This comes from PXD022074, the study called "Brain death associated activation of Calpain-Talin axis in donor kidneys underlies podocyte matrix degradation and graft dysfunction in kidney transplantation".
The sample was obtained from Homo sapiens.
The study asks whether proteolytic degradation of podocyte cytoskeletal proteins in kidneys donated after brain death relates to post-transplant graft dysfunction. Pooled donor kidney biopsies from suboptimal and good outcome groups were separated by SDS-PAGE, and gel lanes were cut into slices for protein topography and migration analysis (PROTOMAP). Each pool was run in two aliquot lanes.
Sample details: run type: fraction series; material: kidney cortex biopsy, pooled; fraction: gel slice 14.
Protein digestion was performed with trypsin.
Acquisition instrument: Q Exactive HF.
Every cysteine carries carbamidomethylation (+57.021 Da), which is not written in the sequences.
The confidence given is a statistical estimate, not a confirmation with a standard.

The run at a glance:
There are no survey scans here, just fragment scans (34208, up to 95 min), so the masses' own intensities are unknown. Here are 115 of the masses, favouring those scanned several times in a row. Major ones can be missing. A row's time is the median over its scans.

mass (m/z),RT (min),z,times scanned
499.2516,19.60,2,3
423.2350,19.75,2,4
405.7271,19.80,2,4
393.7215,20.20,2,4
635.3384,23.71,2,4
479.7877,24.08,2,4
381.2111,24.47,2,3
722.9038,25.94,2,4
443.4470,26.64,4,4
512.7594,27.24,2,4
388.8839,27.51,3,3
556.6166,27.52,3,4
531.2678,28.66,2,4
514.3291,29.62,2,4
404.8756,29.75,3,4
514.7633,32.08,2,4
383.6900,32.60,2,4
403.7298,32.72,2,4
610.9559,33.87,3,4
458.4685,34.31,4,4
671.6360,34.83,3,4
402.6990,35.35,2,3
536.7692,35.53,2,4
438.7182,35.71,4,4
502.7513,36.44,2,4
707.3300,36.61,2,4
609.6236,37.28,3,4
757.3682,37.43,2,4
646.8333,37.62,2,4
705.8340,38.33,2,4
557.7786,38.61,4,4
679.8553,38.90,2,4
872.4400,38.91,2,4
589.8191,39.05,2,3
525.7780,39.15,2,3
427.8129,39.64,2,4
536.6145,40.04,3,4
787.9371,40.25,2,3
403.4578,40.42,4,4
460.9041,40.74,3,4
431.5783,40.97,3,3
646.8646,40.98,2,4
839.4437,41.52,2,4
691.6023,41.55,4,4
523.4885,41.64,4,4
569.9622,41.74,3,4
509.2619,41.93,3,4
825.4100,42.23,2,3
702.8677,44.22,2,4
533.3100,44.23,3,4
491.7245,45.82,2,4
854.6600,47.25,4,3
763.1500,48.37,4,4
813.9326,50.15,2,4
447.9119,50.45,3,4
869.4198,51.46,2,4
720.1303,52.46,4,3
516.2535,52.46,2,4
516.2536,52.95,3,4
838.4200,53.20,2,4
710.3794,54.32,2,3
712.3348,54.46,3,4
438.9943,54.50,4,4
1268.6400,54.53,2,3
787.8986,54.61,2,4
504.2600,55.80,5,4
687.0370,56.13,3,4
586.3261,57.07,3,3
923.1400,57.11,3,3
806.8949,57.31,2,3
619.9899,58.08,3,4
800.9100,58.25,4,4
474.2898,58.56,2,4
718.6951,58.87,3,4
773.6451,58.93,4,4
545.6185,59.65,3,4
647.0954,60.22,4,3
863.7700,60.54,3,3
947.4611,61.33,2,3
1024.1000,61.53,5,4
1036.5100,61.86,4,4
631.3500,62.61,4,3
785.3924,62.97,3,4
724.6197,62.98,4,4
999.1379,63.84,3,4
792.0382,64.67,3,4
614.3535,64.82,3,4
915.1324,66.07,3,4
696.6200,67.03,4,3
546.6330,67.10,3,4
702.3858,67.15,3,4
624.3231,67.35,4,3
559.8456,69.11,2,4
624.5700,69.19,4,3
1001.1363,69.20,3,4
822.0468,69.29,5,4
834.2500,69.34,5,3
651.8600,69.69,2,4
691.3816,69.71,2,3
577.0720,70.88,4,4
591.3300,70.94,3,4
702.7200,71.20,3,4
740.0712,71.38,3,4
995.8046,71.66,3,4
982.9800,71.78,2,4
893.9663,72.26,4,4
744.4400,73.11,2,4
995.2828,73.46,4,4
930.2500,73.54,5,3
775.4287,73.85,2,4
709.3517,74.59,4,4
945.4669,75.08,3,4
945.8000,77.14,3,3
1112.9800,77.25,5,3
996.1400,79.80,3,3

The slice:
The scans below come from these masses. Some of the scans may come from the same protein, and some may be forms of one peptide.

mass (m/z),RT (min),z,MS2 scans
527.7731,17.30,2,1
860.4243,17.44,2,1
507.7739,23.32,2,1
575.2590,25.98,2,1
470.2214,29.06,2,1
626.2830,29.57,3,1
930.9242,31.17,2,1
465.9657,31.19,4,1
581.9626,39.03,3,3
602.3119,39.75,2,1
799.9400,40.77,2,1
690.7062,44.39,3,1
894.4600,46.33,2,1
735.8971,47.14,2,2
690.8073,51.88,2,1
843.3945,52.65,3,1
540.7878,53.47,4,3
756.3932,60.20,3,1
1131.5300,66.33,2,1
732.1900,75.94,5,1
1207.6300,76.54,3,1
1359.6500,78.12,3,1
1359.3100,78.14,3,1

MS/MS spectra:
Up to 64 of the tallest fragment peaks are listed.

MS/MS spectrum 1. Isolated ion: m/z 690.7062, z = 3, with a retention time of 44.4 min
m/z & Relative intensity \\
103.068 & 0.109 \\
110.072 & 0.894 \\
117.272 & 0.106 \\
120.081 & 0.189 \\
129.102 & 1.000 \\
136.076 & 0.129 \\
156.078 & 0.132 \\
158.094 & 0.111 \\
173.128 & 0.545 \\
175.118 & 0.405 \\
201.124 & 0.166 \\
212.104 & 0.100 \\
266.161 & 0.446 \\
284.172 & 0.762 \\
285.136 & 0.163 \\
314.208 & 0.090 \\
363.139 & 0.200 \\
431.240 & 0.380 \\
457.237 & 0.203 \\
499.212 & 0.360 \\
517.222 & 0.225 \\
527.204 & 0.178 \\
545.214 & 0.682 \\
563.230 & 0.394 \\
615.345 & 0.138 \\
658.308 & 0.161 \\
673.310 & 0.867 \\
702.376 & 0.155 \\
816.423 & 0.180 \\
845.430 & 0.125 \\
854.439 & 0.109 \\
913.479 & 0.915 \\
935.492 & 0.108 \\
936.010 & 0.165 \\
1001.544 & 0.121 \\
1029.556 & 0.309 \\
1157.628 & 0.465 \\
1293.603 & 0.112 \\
Suggested sequence: SLLMERDALKPNSPLTER (0.99)
Protein: Tetratricopeptide repeat protein 38 (TTC38, Q5R3I4)
Peak assignments: 175.118 is y1, 615.345 is y5, 702.376 is y6, 816.423 is y7, 913.479 is y8, 457.237 is y8(2+), 935.492 is y16(2+), 201.124 is b2, 314.208 is b3, 845.430 is b7, 1029.556 is b9, 1157.628 is b10, 158.094 is y1-NH3, 173.128 is a2, 1001.544 is a9

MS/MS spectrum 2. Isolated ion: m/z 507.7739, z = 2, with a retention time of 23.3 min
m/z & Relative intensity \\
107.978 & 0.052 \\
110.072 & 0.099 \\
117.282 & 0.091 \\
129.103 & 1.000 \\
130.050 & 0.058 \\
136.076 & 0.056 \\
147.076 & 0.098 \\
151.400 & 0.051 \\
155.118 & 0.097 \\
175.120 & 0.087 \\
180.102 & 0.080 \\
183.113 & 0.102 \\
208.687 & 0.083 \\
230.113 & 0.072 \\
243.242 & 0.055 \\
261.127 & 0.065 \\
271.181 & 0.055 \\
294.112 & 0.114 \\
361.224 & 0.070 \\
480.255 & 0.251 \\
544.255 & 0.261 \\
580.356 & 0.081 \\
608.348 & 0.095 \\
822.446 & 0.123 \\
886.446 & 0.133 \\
Suggested sequence: KAATVHLM[Oxidation]Q (0.99)
Protein: Tetratricopeptide repeat protein 38 (TTC38, Q5R3I4)
Peak assignments: 147.076 is y1, 294.112 is y2, 544.255 is y4, 886.446 is y8, 271.181 is b3, 608.348 is b6, 361.224 is b7(2+), 130.050 is y1-NH3, 230.113 is y2-CH4SO, 480.255 is y4-CH4SO, 822.446 is y8-CH4SO, 183.113 is b2-NH3, 580.356 is a6, 110.072 is imm H

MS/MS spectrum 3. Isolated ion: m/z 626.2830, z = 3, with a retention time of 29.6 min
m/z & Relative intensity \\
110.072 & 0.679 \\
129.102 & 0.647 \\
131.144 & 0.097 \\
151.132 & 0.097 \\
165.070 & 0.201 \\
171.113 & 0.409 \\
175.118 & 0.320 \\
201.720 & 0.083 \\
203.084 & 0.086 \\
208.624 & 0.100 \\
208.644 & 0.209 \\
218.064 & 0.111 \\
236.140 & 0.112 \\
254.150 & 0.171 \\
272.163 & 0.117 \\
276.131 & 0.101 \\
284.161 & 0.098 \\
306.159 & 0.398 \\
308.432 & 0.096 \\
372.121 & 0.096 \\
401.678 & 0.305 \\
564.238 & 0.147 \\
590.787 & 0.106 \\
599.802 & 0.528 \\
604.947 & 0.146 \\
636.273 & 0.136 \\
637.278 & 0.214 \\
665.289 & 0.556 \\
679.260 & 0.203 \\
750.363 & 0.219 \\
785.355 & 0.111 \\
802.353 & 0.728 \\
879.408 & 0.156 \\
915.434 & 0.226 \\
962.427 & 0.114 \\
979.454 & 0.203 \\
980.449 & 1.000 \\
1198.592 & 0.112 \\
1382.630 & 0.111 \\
Suggested sequence: M[Oxidation]CKQDPSVLHTEEMR (0.99)
Protein: Hsc70-interacting protein (ST13, P50502) (or a close relative)
Peak assignments: 175.118 is y1, 306.159 is y2, 665.289 is y5, 802.353 is y6, 401.678 is y6(2+), 915.434 is y7, 1198.592 is y10, 599.802 is y10(2+), 564.238 is b4, 679.260 is b5, 590.787 is y10-H2O(2+), 604.947 is parent-CH4SO(3+), 284.161 is PSV internal, 110.072 is imm H

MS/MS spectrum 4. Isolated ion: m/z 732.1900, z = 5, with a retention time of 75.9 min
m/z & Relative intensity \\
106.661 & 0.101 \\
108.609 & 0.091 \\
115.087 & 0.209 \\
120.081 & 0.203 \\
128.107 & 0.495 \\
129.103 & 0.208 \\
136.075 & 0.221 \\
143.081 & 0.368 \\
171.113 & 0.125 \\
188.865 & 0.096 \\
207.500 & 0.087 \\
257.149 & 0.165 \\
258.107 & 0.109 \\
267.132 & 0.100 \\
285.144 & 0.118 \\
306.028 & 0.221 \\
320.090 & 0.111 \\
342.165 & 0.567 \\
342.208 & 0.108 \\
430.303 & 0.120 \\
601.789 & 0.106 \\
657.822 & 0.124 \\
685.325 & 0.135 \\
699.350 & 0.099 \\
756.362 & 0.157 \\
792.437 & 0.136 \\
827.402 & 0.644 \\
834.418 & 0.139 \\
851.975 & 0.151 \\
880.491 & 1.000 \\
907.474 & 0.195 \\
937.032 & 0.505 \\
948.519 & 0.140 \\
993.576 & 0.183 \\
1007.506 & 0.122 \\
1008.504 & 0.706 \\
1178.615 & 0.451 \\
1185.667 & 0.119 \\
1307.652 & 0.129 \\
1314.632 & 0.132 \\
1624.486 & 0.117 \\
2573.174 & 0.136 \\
Suggested sequence: AADPTFVMGHAMATGLVLIGTGSSVKLDKELDLAVK isolated at M+1 (0.60); or other (0.40)
Protein: Tetratricopeptide repeat protein 38 (TTC38, Q5R3I4), if the peptide is right
Peak assignments: 430.303 is y4, 851.975 is y16(2+), 880.491 is y17(2+), 937.032 is y18(2+), 993.576 is y19(2+), 143.081 is b2, 258.107 is b3, 129.103 is y1-H2O, 115.087 is a2, 120.081 is imm F

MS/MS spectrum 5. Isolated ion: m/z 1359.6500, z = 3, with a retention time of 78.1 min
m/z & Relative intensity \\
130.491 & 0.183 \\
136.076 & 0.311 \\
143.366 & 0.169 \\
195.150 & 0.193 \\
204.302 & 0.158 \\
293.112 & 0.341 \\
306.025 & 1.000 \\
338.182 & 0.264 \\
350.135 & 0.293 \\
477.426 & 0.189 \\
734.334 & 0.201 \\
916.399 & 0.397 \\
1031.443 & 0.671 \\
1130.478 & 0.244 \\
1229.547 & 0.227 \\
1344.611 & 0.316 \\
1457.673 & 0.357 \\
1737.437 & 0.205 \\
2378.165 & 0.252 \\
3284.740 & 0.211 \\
Suggested sequence: GEYEAALTIYDTHILPSLQANDAMLDVVDSCSMLYR isolated at M+2 (0.80); or GEYEAALTIYDTHILPSLQAN[Deamidated]DAMLDVVDSCSMLYR isolated at M+1 (0.10); or other (0.10)
The 1 Da shift has two readings: isotope or deamidation.
Protein: Tetratricopeptide repeat protein 38 (TTC38, Q5R3I4)
Peak assignments for the leading candidate: 338.182 is y2, 916.399 is y7, 1031.443 is y8, 1130.478 is y9, 1229.547 is y10, 1344.611 is y11, 1457.673 is y12, 350.135 is b3, 734.334 is b7, 293.112 is EY internal, 136.076 is imm Y

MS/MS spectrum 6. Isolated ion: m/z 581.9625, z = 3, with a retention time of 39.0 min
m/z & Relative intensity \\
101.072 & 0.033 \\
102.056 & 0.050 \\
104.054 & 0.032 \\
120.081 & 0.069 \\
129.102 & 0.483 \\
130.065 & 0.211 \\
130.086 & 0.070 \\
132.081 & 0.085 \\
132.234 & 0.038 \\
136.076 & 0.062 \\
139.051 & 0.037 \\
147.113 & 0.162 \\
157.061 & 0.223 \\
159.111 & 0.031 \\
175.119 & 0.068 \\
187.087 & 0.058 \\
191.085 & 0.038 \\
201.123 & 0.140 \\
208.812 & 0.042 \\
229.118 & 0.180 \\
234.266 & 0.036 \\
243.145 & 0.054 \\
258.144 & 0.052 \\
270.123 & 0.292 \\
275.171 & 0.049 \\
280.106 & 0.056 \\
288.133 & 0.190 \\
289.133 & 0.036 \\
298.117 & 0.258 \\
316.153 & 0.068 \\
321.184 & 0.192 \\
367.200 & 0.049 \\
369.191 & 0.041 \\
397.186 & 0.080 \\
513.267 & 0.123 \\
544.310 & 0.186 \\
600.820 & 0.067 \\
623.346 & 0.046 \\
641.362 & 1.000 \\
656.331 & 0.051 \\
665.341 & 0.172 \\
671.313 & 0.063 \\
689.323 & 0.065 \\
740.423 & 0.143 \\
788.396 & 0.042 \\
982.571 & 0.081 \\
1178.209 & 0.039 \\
Suggested sequence: EWVESMGGKVPPATQK (0.99)
Protein: Hsc70-interacting protein (ST13, P50502) (or a close relative)
Peak assignments: 147.113 is y1, 275.171 is y2, 544.310 is y5, 641.362 is y6, 321.184 is y6(2+), 740.423 is y7, 982.571 is y10, 600.820 is y12(2+), 665.341 is y13(2+), 129.102 is y1-H2O, 130.086 is y1-NH3, 258.144 is y2-NH3, 623.346 is y6-H2O, 656.331 is y13-H2O(2+), 298.117 is b2-H2O, 397.186 is b3-H2O, 102.056 is a1, 288.133 is a2, 201.123 is VE-CO internal, 229.118 is VE internal, 243.145 is GGK internal, 367.200 is PPAT internal, 101.072 is imm Q, 104.054 is imm M

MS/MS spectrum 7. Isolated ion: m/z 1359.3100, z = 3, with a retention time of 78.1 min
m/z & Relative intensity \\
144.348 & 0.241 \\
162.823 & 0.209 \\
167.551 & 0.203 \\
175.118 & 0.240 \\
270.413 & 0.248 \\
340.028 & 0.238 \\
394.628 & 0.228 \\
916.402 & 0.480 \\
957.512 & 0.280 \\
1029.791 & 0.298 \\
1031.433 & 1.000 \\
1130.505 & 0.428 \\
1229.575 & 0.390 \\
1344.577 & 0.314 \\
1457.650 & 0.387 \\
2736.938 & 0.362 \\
Suggested sequence: GEYEAALTIYDTHILPSLQANDAMLDVVDSCSMLYR isolated at M+1 (0.45); or GEYEAALTIYDTHILPSLQAN[Deamidated]DAMLDVVDSCSMLYR (0.10); or other (0.45)
The 1 Da shift has two readings: isotope or deamidation.
Protein: Tetratricopeptide repeat protein 38 (TTC38, Q5R3I4), if the peptide is right
Peak assignments for the leading candidate: 175.118 is y1, 916.402 is y7, 1031.433 is y8, 1130.505 is y9, 1229.575 is y10, 1344.577 is y11, 1457.650 is y12

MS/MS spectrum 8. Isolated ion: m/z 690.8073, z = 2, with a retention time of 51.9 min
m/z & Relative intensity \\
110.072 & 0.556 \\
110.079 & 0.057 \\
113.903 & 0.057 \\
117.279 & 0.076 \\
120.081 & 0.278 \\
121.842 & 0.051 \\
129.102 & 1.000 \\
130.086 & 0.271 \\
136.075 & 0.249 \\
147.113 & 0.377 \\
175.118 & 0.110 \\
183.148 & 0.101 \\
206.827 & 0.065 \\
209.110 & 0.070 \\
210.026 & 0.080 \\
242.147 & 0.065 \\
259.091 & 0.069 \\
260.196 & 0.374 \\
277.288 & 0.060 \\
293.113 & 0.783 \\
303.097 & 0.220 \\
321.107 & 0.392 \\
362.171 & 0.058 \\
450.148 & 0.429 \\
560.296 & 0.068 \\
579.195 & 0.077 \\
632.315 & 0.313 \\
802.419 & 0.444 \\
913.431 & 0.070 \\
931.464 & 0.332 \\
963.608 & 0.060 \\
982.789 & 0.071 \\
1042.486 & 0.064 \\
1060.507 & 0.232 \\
Suggested sequence: [Acetyl]-DYEEIGPSICR (0.75); or other (0.25)
Protein: Actin-related protein 3 (ACTR3, P61158), if the peptide is right
Peak assignments: 175.118 is y1, 632.315 is y5, 802.419 is y7, 931.464 is y8, 1060.507 is y9, 321.107 is b2, 450.148 is b3, 579.195 is b4, 1042.486 is y9-H2O, 303.097 is b2-H2O, 293.113 is a2, 259.091 is EE internal, 136.075 is imm Y

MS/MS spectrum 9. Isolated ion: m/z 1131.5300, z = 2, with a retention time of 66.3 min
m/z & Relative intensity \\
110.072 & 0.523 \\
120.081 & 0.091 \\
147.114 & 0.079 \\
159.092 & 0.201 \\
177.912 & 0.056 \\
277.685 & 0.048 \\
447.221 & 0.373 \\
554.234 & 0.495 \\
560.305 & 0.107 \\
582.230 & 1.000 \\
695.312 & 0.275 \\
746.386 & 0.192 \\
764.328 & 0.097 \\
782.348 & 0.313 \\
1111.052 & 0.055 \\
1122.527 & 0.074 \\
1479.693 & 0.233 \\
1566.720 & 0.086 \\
Suggested sequence: no confident match

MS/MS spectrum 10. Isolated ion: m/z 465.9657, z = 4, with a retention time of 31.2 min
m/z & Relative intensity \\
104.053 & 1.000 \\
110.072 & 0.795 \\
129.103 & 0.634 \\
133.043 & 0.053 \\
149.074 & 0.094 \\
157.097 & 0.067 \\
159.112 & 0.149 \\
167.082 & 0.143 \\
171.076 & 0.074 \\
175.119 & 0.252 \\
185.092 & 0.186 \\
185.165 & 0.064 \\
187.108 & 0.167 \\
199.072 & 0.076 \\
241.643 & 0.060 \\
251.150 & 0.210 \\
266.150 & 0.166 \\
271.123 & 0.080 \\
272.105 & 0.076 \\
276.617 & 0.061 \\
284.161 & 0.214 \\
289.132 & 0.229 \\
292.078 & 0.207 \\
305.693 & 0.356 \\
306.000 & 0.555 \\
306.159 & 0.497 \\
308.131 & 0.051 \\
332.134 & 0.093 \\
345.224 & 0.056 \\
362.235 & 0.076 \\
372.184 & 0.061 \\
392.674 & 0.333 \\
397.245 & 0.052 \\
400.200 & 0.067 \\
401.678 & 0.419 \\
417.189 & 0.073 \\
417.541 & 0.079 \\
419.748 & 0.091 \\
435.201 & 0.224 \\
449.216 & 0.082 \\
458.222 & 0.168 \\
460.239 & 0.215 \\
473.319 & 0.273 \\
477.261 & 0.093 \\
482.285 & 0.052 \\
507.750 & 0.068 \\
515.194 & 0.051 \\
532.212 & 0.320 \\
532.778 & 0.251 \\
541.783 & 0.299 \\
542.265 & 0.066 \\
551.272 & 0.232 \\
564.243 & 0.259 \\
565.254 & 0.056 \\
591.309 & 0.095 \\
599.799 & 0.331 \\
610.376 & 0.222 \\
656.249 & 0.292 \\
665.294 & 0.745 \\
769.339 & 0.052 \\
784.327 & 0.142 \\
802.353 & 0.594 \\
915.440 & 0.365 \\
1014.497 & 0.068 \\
Compared with scan 3, this peptide measures about 15.99 Da lighter. Shared peaks include that scan's y1, y2, y5, y6, y6(2+), y7 and y10(2+).
Suggested sequence: MCKQDPSVLHTEEMR (0.99)
Protein: Hsc70-interacting protein (ST13, P50502) (or a close relative)
Peak assignments: 175.119 is y1, 306.159 is y2, 435.201 is y3, 564.243 is y4, 665.294 is y5, 802.353 is y6, 401.678 is y6(2+), 915.440 is y7, 458.222 is y7(2+), 1014.497 is y8, 507.750 is y8(2+), 551.272 is y9(2+), 599.799 is y10(2+), 400.200 is y10(3+), 292.078 is b2, 332.134 is b5(2+), 289.132 is y2-NH3, 417.189 is y3-H2O, 392.674 is y6-H2O(2+), 449.216 is y7-H2O(2+), 542.265 is y9-H2O(2+), 769.339 is b13-H2O(2+), 157.097 is PS-CO internal, 159.112 is SV-CO internal, 167.082 is PS-H2O internal, 185.092 is PS internal, 187.108 is SV internal, 251.150 is LH internal, 266.150 is PSV-H2O internal, 284.161 is PSV internal, 397.245 is PSVL internal, 104.053 is imm M, 110.072 is imm H, 133.043 is imm C(cam)

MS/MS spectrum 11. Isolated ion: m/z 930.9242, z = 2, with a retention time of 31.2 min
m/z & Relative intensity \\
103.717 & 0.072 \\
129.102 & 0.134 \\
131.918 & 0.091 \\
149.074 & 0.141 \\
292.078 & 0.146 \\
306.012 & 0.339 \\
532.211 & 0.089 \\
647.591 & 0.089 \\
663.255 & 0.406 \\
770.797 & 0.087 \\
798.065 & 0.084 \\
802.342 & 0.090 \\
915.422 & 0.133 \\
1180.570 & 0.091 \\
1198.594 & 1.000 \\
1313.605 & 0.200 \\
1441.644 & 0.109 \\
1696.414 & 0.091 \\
The same neutral mass as scan 10, in a different charge state and at about the same time. The peaks in common include scan 10's b2, y6 and y7.
Suggested sequence: MCKQDPSVLHTEEMR (0.90)
Protein: Hsc70-interacting protein (ST13, P50502) (or a close relative)
Peak assignments: 802.342 is y6, 915.422 is y7, 1198.594 is y10, 1313.605 is y11, 1441.644 is y12, 292.078 is b2, 663.255 is b5, 1180.570 is y10-H2O, 532.211 is CKQD internal

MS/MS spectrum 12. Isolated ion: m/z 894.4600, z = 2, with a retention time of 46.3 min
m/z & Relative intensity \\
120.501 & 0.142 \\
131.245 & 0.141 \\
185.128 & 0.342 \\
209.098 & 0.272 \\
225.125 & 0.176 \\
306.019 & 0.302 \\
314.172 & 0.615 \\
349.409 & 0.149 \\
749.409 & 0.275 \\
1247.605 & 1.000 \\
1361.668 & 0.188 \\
Suggested sequence: AIEINPDSAQPYKWR (0.90)
Protein: Hsc70-interacting protein (ST13, P50502) (or a close relative)
Peak assignments: 749.409 is y5, 1247.605 is y10, 1361.668 is y11, 185.128 is b2, 314.172 is b3

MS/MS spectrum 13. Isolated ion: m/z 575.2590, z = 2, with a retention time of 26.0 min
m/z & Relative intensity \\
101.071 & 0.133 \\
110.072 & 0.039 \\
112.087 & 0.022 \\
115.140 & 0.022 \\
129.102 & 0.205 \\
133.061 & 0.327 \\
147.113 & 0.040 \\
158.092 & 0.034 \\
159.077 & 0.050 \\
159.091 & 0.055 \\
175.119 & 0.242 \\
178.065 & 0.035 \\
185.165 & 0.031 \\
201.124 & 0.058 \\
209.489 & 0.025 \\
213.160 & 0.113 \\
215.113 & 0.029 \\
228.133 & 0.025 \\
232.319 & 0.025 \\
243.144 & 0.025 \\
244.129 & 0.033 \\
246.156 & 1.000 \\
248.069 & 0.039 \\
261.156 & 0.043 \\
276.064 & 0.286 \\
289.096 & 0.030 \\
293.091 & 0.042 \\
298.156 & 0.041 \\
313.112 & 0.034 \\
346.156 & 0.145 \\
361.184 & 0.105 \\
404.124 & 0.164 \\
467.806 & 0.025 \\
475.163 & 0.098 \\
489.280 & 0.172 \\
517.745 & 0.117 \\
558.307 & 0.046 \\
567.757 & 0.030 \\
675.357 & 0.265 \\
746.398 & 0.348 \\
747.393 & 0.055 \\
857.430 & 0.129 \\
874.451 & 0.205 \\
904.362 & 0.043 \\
Suggested sequence: DCQAWKDAR (0.99)
Protein: Tetratricopeptide repeat protein 38 (TTC38, Q5R3I4)
Peak assignments: 175.119 is y1, 246.156 is y2, 361.184 is y3, 489.280 is y4, 675.357 is y5, 746.398 is y6, 874.451 is y7, 517.745 is y8(2+), 276.064 is b2, 404.124 is b3, 475.163 is b4, 904.362 is b7, 158.092 is y1-NH3, 857.430 is y7-NH3, 248.069 is a2, 244.129 is KD internal, 289.096 is CQ internal, 101.071 is imm Q, 112.087 is imm R-NH3, 159.091 is imm W

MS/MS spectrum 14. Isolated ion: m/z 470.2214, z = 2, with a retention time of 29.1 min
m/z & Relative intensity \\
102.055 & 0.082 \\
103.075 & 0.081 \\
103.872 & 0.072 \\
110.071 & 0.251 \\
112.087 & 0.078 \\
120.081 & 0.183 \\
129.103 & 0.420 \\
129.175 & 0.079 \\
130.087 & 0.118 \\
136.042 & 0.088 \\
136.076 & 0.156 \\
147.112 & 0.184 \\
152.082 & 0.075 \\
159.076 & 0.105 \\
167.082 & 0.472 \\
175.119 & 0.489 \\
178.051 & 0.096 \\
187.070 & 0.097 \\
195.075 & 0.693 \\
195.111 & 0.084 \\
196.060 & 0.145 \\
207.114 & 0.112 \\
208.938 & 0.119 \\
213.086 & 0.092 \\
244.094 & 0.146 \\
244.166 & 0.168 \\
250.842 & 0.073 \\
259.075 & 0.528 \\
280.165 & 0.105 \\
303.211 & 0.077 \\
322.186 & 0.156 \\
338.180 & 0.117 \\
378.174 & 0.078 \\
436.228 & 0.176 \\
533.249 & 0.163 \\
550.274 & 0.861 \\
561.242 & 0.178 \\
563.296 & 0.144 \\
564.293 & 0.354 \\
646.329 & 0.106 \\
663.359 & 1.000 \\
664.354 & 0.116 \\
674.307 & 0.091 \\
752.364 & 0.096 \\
Suggested sequence: EM[Oxidation]INNFR (0.99)
Protein: Carbonic anhydrase 12 (CA12, O43570)
Peak assignments: 175.119 is y1, 322.186 is y2, 436.228 is y3, 550.274 is y4, 663.359 is y5, 533.249 is y4-NH3, 646.329 is y5-NH3, 213.086 is b2-CH4SO, 259.075 is b2-H2O, 102.055 is a1, 112.087 is imm R-NH3, 120.081 is imm F

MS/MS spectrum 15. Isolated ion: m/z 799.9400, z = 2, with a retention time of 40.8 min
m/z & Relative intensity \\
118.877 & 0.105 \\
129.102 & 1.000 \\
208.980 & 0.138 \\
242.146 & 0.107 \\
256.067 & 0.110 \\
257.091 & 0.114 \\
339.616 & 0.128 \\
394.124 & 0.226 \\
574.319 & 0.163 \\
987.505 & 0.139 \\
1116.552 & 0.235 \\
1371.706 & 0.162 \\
Suggested sequence: KVAAIEALNDGELQK (0.90)
Protein: Hsc70-interacting protein (ST13, P50502) (or a close relative)
Peak assignments: 574.319 is y5, 987.505 is y9, 1116.552 is y10, 1371.706 is y13, 129.102 is y1-H2O

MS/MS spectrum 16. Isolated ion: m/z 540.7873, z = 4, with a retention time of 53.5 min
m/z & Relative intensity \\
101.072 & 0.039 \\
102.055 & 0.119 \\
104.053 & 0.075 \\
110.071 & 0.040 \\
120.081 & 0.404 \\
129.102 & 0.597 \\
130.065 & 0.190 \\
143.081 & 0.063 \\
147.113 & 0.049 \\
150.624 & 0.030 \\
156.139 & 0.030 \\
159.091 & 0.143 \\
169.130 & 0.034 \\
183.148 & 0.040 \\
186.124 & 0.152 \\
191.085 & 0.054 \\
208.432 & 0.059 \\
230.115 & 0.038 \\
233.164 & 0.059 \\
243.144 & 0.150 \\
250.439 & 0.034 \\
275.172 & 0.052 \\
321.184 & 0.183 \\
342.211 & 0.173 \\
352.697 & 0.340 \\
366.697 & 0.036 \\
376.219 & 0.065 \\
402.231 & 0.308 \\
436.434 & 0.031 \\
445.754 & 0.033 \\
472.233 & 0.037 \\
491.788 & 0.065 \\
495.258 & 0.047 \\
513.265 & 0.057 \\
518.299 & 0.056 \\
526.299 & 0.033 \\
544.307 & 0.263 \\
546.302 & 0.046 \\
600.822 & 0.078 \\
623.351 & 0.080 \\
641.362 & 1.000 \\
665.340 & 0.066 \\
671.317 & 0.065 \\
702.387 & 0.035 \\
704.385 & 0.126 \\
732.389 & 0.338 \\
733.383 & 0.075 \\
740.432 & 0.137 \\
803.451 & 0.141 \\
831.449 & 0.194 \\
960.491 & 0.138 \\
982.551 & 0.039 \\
Relative to scan 6, the neutral mass is about 416.25 Da heavier. The peaks in common include scan 6's y1, y2, y5, y6, y6(2+), y7, y12(2+) and y13(2+).
Suggested sequence: FLREWVESMGGKVPPATQK (0.99)
Protein: Hsc70-interacting protein (ST13, P50502) (or a close relative)
Peak assignments: 147.113 is y1, 275.172 is y2, 376.219 is y3, 544.307 is y5, 641.362 is y6, 321.184 is y6(2+), 740.432 is y7, 491.788 is y10(2+), 600.822 is y12(2+), 665.340 is y13(2+), 546.302 is b4, 732.389 is b5, 366.697 is b5(2+), 831.449 is b6, 960.491 is b7, 129.102 is y1-H2O, 526.299 is y5-H2O, 623.351 is y6-H2O, 472.233 is b7-NH3(2+), 233.164 is a2, 704.385 is a5, 803.451 is a6, 186.124 is GK internal, 230.115 is TQ internal, 243.144 is GGK internal, 342.211 is GGKV internal, 495.258 is PPATQ internal, 101.072 is imm Q, 102.055 is imm E, 104.053 is imm M, 120.081 is imm F, 159.091 is imm W

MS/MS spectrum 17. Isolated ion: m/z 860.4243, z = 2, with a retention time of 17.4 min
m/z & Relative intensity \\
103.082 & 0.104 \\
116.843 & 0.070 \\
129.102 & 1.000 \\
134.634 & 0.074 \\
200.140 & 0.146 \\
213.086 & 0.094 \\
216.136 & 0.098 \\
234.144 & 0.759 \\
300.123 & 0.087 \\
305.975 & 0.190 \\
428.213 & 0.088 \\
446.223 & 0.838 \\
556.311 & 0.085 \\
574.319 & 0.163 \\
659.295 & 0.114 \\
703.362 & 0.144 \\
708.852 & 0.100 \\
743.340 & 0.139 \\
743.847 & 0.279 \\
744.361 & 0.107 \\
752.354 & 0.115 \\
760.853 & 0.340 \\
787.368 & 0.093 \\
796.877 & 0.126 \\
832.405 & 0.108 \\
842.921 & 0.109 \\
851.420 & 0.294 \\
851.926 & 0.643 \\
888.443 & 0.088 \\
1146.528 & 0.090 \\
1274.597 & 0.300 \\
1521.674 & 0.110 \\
Suggested sequence: AKSEENTKEEKPDSK (0.99)
Protein: Hsc70-interacting protein (ST13, P50502) (or a close relative)
Peak assignments: 234.144 is y2, 446.223 is y4, 574.319 is y5, 703.362 is y6, 832.405 is y7, 760.853 is y13(2+), 200.140 is b2, 659.295 is b6, 888.443 is b8, 1146.528 is b10, 1274.597 is b11, 743.847 is b13(2+), 787.368 is b14(2+), 129.102 is y1-H2O, 216.136 is y2-H2O, 428.213 is y4-H2O, 556.311 is y5-H2O, 752.354 is y13-NH3(2+), 851.420 is parent-H2O(2+), 851.926 is parent-NH3(2+), 213.086 is PD internal

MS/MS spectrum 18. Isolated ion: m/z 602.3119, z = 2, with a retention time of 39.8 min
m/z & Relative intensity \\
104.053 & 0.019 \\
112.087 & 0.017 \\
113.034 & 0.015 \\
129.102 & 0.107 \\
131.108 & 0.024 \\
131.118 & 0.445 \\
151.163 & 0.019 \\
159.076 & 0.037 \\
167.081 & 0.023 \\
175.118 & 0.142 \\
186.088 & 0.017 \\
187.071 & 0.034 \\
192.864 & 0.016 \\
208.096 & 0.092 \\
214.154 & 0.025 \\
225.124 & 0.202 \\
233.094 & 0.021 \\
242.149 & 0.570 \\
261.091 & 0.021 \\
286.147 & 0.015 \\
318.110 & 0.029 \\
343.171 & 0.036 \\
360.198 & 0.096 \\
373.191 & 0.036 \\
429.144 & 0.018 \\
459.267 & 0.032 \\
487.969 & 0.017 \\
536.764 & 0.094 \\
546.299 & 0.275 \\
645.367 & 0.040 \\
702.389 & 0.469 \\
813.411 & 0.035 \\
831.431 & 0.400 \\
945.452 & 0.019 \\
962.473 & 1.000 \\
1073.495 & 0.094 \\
Suggested sequence: LQMEGVSVGQR (0.99)
Protein: Tetratricopeptide repeat protein 38 (TTC38, Q5R3I4)
Peak assignments: 175.118 is y1, 360.198 is y3, 459.267 is y4, 546.299 is y5, 645.367 is y6, 702.389 is y7, 831.431 is y8, 962.473 is y9, 242.149 is b2, 373.191 is b3, 343.171 is y3-NH3, 945.452 is y9-NH3, 1073.495 is y10-NH3, 536.764 is y10-H2O(2+), 225.124 is b2-NH3, 214.154 is a2, 159.076 is EG-CO internal, 186.088 is GQ internal, 187.071 is EG internal, 233.094 is ME-CO internal, 261.091 is ME internal, 318.110 is MEG internal, 104.053 is imm M, 112.087 is imm R-NH3

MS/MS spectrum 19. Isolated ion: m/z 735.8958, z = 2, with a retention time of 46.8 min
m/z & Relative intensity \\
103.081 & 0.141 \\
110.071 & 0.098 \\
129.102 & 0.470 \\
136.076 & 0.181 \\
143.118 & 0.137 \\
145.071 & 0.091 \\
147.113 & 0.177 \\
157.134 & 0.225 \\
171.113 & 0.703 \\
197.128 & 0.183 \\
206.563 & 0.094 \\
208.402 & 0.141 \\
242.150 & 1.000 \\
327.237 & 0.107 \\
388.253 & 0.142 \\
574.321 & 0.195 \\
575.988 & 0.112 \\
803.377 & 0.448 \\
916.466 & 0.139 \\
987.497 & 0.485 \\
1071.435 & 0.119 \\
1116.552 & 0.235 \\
Relative to scan 15, this peptide measures about 128.09 Da lighter. Shared peaks include that scan's y5, y9 and y10.
Suggested sequence: VAAIEALNDGELQK (0.99)
Protein: Hsc70-interacting protein (ST13, P50502) (or a close relative)
Peak assignments: 147.113 is y1, 388.253 is y3, 574.321 is y5, 803.377 is y7, 916.466 is y8, 987.497 is y9, 1116.552 is y10, 171.113 is b2, 242.150 is b3, 129.102 is y1-H2O, 143.118 is a2

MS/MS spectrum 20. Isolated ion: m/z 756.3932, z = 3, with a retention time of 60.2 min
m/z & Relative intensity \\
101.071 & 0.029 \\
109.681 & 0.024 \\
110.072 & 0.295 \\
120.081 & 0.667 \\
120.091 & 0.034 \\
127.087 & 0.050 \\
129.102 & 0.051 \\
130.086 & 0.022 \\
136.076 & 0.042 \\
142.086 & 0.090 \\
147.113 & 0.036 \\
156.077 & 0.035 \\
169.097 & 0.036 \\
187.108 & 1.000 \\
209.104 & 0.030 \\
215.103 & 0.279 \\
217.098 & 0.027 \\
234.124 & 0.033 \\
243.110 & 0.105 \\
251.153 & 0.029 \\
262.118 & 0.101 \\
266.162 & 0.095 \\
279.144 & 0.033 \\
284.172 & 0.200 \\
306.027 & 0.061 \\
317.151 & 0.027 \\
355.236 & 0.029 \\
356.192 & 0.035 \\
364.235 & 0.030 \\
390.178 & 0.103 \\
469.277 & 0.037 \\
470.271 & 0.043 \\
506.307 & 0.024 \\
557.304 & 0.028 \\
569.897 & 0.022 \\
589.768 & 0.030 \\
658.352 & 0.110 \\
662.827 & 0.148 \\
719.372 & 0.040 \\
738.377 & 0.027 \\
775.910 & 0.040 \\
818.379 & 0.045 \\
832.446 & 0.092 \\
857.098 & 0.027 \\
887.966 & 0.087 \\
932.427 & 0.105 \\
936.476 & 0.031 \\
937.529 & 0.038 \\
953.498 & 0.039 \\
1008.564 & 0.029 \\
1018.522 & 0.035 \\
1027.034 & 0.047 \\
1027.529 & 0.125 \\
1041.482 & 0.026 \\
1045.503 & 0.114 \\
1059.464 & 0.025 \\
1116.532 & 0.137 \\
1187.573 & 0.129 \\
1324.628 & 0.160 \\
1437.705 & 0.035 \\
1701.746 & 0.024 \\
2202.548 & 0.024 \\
Suggested sequence: DVFNQLLIHAALNCTSSVHK (0.99)
Protein: Tetratricopeptide repeat protein 38 (TTC38, Q5R3I4)
Peak assignments: 147.113 is y1, 284.172 is y2, 470.271 is y4, 557.304 is y5, 658.352 is y6, 818.379 is y7, 932.427 is y8, 1045.503 is y9, 1116.532 is y10, 1187.573 is y11, 1324.628 is y12, 662.827 is y12(2+), 1437.705 is y13, 719.372 is y13(2+), 775.910 is y14(2+), 832.446 is y15(2+), 953.498 is y17(2+), 1027.034 is y18(2+), 215.103 is b2, 129.102 is y1-H2O, 130.086 is y1-NH3, 266.162 is y2-H2O, 887.966 is y16-NH3(2+), 1018.522 is y18-NH3(2+), 187.108 is a2, 209.104 is HA internal, 234.124 is FN-CO internal, 243.110 is NQ internal, 262.118 is FN internal, 355.236 is QLL internal, 356.192 is NQL internal, 364.235 is LIH internal, 390.178 is FNQ internal, 469.277 is NQLL internal, 101.071 is imm Q, 110.072 is imm H, 120.081 is imm F

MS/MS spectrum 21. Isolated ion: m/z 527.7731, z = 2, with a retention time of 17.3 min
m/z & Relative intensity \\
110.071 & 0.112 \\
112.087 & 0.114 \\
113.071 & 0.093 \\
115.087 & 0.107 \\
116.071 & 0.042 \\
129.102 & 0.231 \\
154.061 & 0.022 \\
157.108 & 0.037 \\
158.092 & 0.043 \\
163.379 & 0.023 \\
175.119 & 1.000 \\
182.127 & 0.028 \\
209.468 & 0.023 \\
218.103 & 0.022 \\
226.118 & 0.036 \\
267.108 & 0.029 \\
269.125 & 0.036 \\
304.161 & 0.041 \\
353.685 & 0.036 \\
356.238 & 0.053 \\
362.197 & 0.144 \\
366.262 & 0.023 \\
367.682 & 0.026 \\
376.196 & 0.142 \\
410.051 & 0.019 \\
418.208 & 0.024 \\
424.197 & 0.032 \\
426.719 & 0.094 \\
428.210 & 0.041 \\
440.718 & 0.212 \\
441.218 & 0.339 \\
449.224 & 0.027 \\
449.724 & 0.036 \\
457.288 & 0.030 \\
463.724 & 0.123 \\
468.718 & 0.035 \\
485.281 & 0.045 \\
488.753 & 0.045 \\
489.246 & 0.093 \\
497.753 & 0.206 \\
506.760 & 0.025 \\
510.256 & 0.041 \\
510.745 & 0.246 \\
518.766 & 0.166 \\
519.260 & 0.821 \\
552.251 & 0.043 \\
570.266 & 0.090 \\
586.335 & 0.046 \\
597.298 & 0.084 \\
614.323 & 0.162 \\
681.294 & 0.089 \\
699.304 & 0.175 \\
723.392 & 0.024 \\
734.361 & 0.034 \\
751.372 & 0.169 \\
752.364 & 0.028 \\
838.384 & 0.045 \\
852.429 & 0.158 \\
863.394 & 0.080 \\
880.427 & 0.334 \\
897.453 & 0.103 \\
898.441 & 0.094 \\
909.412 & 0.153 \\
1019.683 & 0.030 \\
Suggested sequence: KAREEHER (0.99)
Protein: Hsc70-interacting protein (ST13, P50502)
Peak assignments: 175.119 is y1, 304.161 is y2, 441.218 is y3, 570.266 is y4, 699.304 is y5, 428.210 is y6(2+), 463.724 is y7(2+), 356.238 is b3, 485.281 is b4, 614.323 is b5, 751.372 is b6, 376.196 is b6(2+), 880.427 is b7, 440.718 is b7(2+), 157.108 is y1-H2O, 158.092 is y1-NH3, 424.197 is y3-NH3, 552.251 is y4-H2O, 681.294 is y5-H2O, 838.384 is y6-NH3, 909.412 is y7-NH3, 182.127 is b2-H2O, 597.298 is b5-NH3, 734.361 is b6-NH3, 367.682 is b6-NH3(2+), 863.394 is b7-NH3, 457.288 is a4, 723.392 is a6, 852.429 is a7, 518.766 is parent-H2O(2+), 519.260 is parent-NH3(2+), 267.108 is EH internal, 110.071 is imm H, 112.087 is imm R-NH3

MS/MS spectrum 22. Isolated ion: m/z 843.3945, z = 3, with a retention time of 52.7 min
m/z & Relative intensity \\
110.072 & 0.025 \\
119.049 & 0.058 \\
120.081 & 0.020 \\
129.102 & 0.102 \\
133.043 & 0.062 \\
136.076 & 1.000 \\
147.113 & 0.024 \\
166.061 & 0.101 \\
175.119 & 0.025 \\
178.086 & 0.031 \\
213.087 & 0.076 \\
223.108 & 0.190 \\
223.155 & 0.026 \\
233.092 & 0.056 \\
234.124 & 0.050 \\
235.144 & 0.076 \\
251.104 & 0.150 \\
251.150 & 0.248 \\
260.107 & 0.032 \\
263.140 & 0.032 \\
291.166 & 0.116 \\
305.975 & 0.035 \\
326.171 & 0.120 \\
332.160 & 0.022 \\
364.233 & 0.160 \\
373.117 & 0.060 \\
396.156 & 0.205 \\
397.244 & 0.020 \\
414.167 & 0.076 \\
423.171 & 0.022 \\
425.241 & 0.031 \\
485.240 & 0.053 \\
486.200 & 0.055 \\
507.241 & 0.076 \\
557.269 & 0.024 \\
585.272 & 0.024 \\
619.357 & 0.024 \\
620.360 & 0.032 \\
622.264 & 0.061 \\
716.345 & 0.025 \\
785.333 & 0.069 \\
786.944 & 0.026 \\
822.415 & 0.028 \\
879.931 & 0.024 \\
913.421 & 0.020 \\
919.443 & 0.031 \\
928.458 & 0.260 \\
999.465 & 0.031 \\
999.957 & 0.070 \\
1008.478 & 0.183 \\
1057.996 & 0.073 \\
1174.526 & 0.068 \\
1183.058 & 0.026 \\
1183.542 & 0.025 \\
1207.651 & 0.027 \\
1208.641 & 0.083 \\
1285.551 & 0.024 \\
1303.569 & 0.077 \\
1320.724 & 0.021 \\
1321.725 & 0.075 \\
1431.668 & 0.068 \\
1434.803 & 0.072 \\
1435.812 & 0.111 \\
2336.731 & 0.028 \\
Suggested sequence: YSYVCPDLVKEFNKYDTDGSK (0.99)
Protein: Actin-related protein 3 (ACTR3, P61158)
Peak assignments: 147.113 is y1, 291.166 is y3, 507.241 is y5, 622.264 is y6, 785.333 is y7, 913.421 is y8, 1174.526 is y10, 1303.569 is y11, 1431.668 is y12, 716.345 is y12(2+), 822.415 is y14(2+), 879.931 is y15(2+), 928.458 is y16(2+), 1008.478 is y17(2+), 1057.996 is y18(2+), 1183.058 is y20(2+), 251.104 is b2, 414.167 is b3, 129.102 is y1-H2O, 1285.551 is y11-H2O, 919.443 is y16-H2O(2+), 999.465 is y17-H2O(2+), 999.957 is y17-NH3(2+), 233.092 is b2-H2O, 396.156 is b3-H2O, 223.108 is a2, 213.087 is PD internal, 235.144 is YV-CO internal, 260.107 is VC internal, 263.140 is YV internal, 326.171 is PDL internal, 373.117 is CPD internal, 423.171 is YVC internal, 425.241 is PDLV internal, 486.200 is CPDL internal, 120.081 is imm F, 133.043 is imm C(cam), 136.076 is imm Y

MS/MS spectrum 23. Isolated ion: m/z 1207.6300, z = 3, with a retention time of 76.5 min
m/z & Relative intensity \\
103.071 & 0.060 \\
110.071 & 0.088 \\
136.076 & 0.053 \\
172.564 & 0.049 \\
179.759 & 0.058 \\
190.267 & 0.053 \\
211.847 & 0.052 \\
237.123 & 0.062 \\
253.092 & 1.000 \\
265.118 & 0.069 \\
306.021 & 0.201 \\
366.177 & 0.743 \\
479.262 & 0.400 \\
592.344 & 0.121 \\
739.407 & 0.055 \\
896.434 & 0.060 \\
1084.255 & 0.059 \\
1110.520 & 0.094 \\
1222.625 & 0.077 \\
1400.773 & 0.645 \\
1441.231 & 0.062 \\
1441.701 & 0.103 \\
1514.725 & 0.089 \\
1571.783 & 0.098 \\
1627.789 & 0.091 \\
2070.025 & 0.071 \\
Suggested sequence: DHILLFNDAHFLMASLGAHDPQTTQELLTTLR isolated at M+2 (0.40); or DHILLFN[Deamidated]DAHFLMASLGAHDPQTTQELLTTLR isolated at M+1 (0.20); or other (0.40)
The 1 Da shift has two readings: isotope or deamidation.
Protein: Tetratricopeptide repeat protein 38 (TTC38, Q5R3I4), if the peptide is right
Peak assignments for the leading candidate: 1400.773 is y12, 253.092 is b2, 366.177 is b3, 479.262 is b4, 592.344 is b5, 739.407 is b6, 110.071 is imm H

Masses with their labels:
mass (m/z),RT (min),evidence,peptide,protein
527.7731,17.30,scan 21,KAREEHER,ST13
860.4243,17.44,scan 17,AKSEENTKEEKPDSK,ST13 (or a close relative)
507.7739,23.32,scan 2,KAATVHLM[Oxidation]Q,TTC38
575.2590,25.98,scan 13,DCQAWKDAR,TTC38
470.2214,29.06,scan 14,EM[Oxidation]INNFR,CA12
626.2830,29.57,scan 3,M[Oxidation]CKQDPSVLHTEEMR,ST13 (or a close relative)
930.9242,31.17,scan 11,MCKQDPSVLHTEEMR,ST13 (or a close relative)
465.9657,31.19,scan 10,MCKQDPSVLHTEEMR,ST13 (or a close relative)
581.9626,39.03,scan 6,EWVESMGGKVPPATQK,ST13 (or a close relative)
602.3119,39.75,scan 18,LQMEGVSVGQR,TTC38
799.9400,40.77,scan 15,KVAAIEALNDGELQK,ST13 (or a close relative)
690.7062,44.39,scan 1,SLLMERDALKPNSPLTER,TTC38
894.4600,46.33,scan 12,AIEINPDSAQPYKWR,ST13 (or a close relative)
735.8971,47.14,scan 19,VAAIEALNDGELQK,ST13 (or a close relative)
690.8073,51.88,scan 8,[Acetyl]-DYEEIGPSICR (uncertain),"ACTR3, if the peptide is right"
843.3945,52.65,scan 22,YSYVCPDLVKEFNKYDTDGSK,ACTR3
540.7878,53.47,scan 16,FLREWVESMGGKVPPATQK,ST13 (or a close relative)
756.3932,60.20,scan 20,DVFNQLLIHAALNCTSSVHK,TTC38
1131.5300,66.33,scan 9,unassigned,-
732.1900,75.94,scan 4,AADPTFVMGHAMATGLVLIGTGSSVKLDKELDLAVK isolated at M+1 (uncertain),"TTC38, if the peptide is right"
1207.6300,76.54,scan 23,DHILLFNDAHFLMASLGAHDPQTTQELLTTLR isolated at M+2 (only a guess),"TTC38, if the peptide is right"
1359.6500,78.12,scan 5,GEYEAALTIYDTHILPSLQANDAMLDVVDSCSMLYR isolated at M+2 (uncertain),TTC38
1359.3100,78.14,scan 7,GEYEAALTIYDTHILPSLQANDAMLDVVDSCSMLYR isolated at M+1 (only a guess),"TTC38, if the peptide is right"

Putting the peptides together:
- Scans 1, 2, 5, 13, 18 and 20: 6 peptides of Tetratricopeptide repeat protein 38 (TTC38, Q5R3I4). These scans cover residues 9-17, 266-312, 416-435, 440-457 and 461-469 of its 469 residues. Scans 4, 7 and 23 may belong here too.
- Scans 3, 6, 10, 11, 12, 15, 16, 17, 19 and 21: 8 peptides of Hsc70-interacting protein (ST13, P50502). These scans cover residues 15-63, 118-132, 174-188 and 256-263 of its 369 residues. 7 of the peptides could also come from a close relative.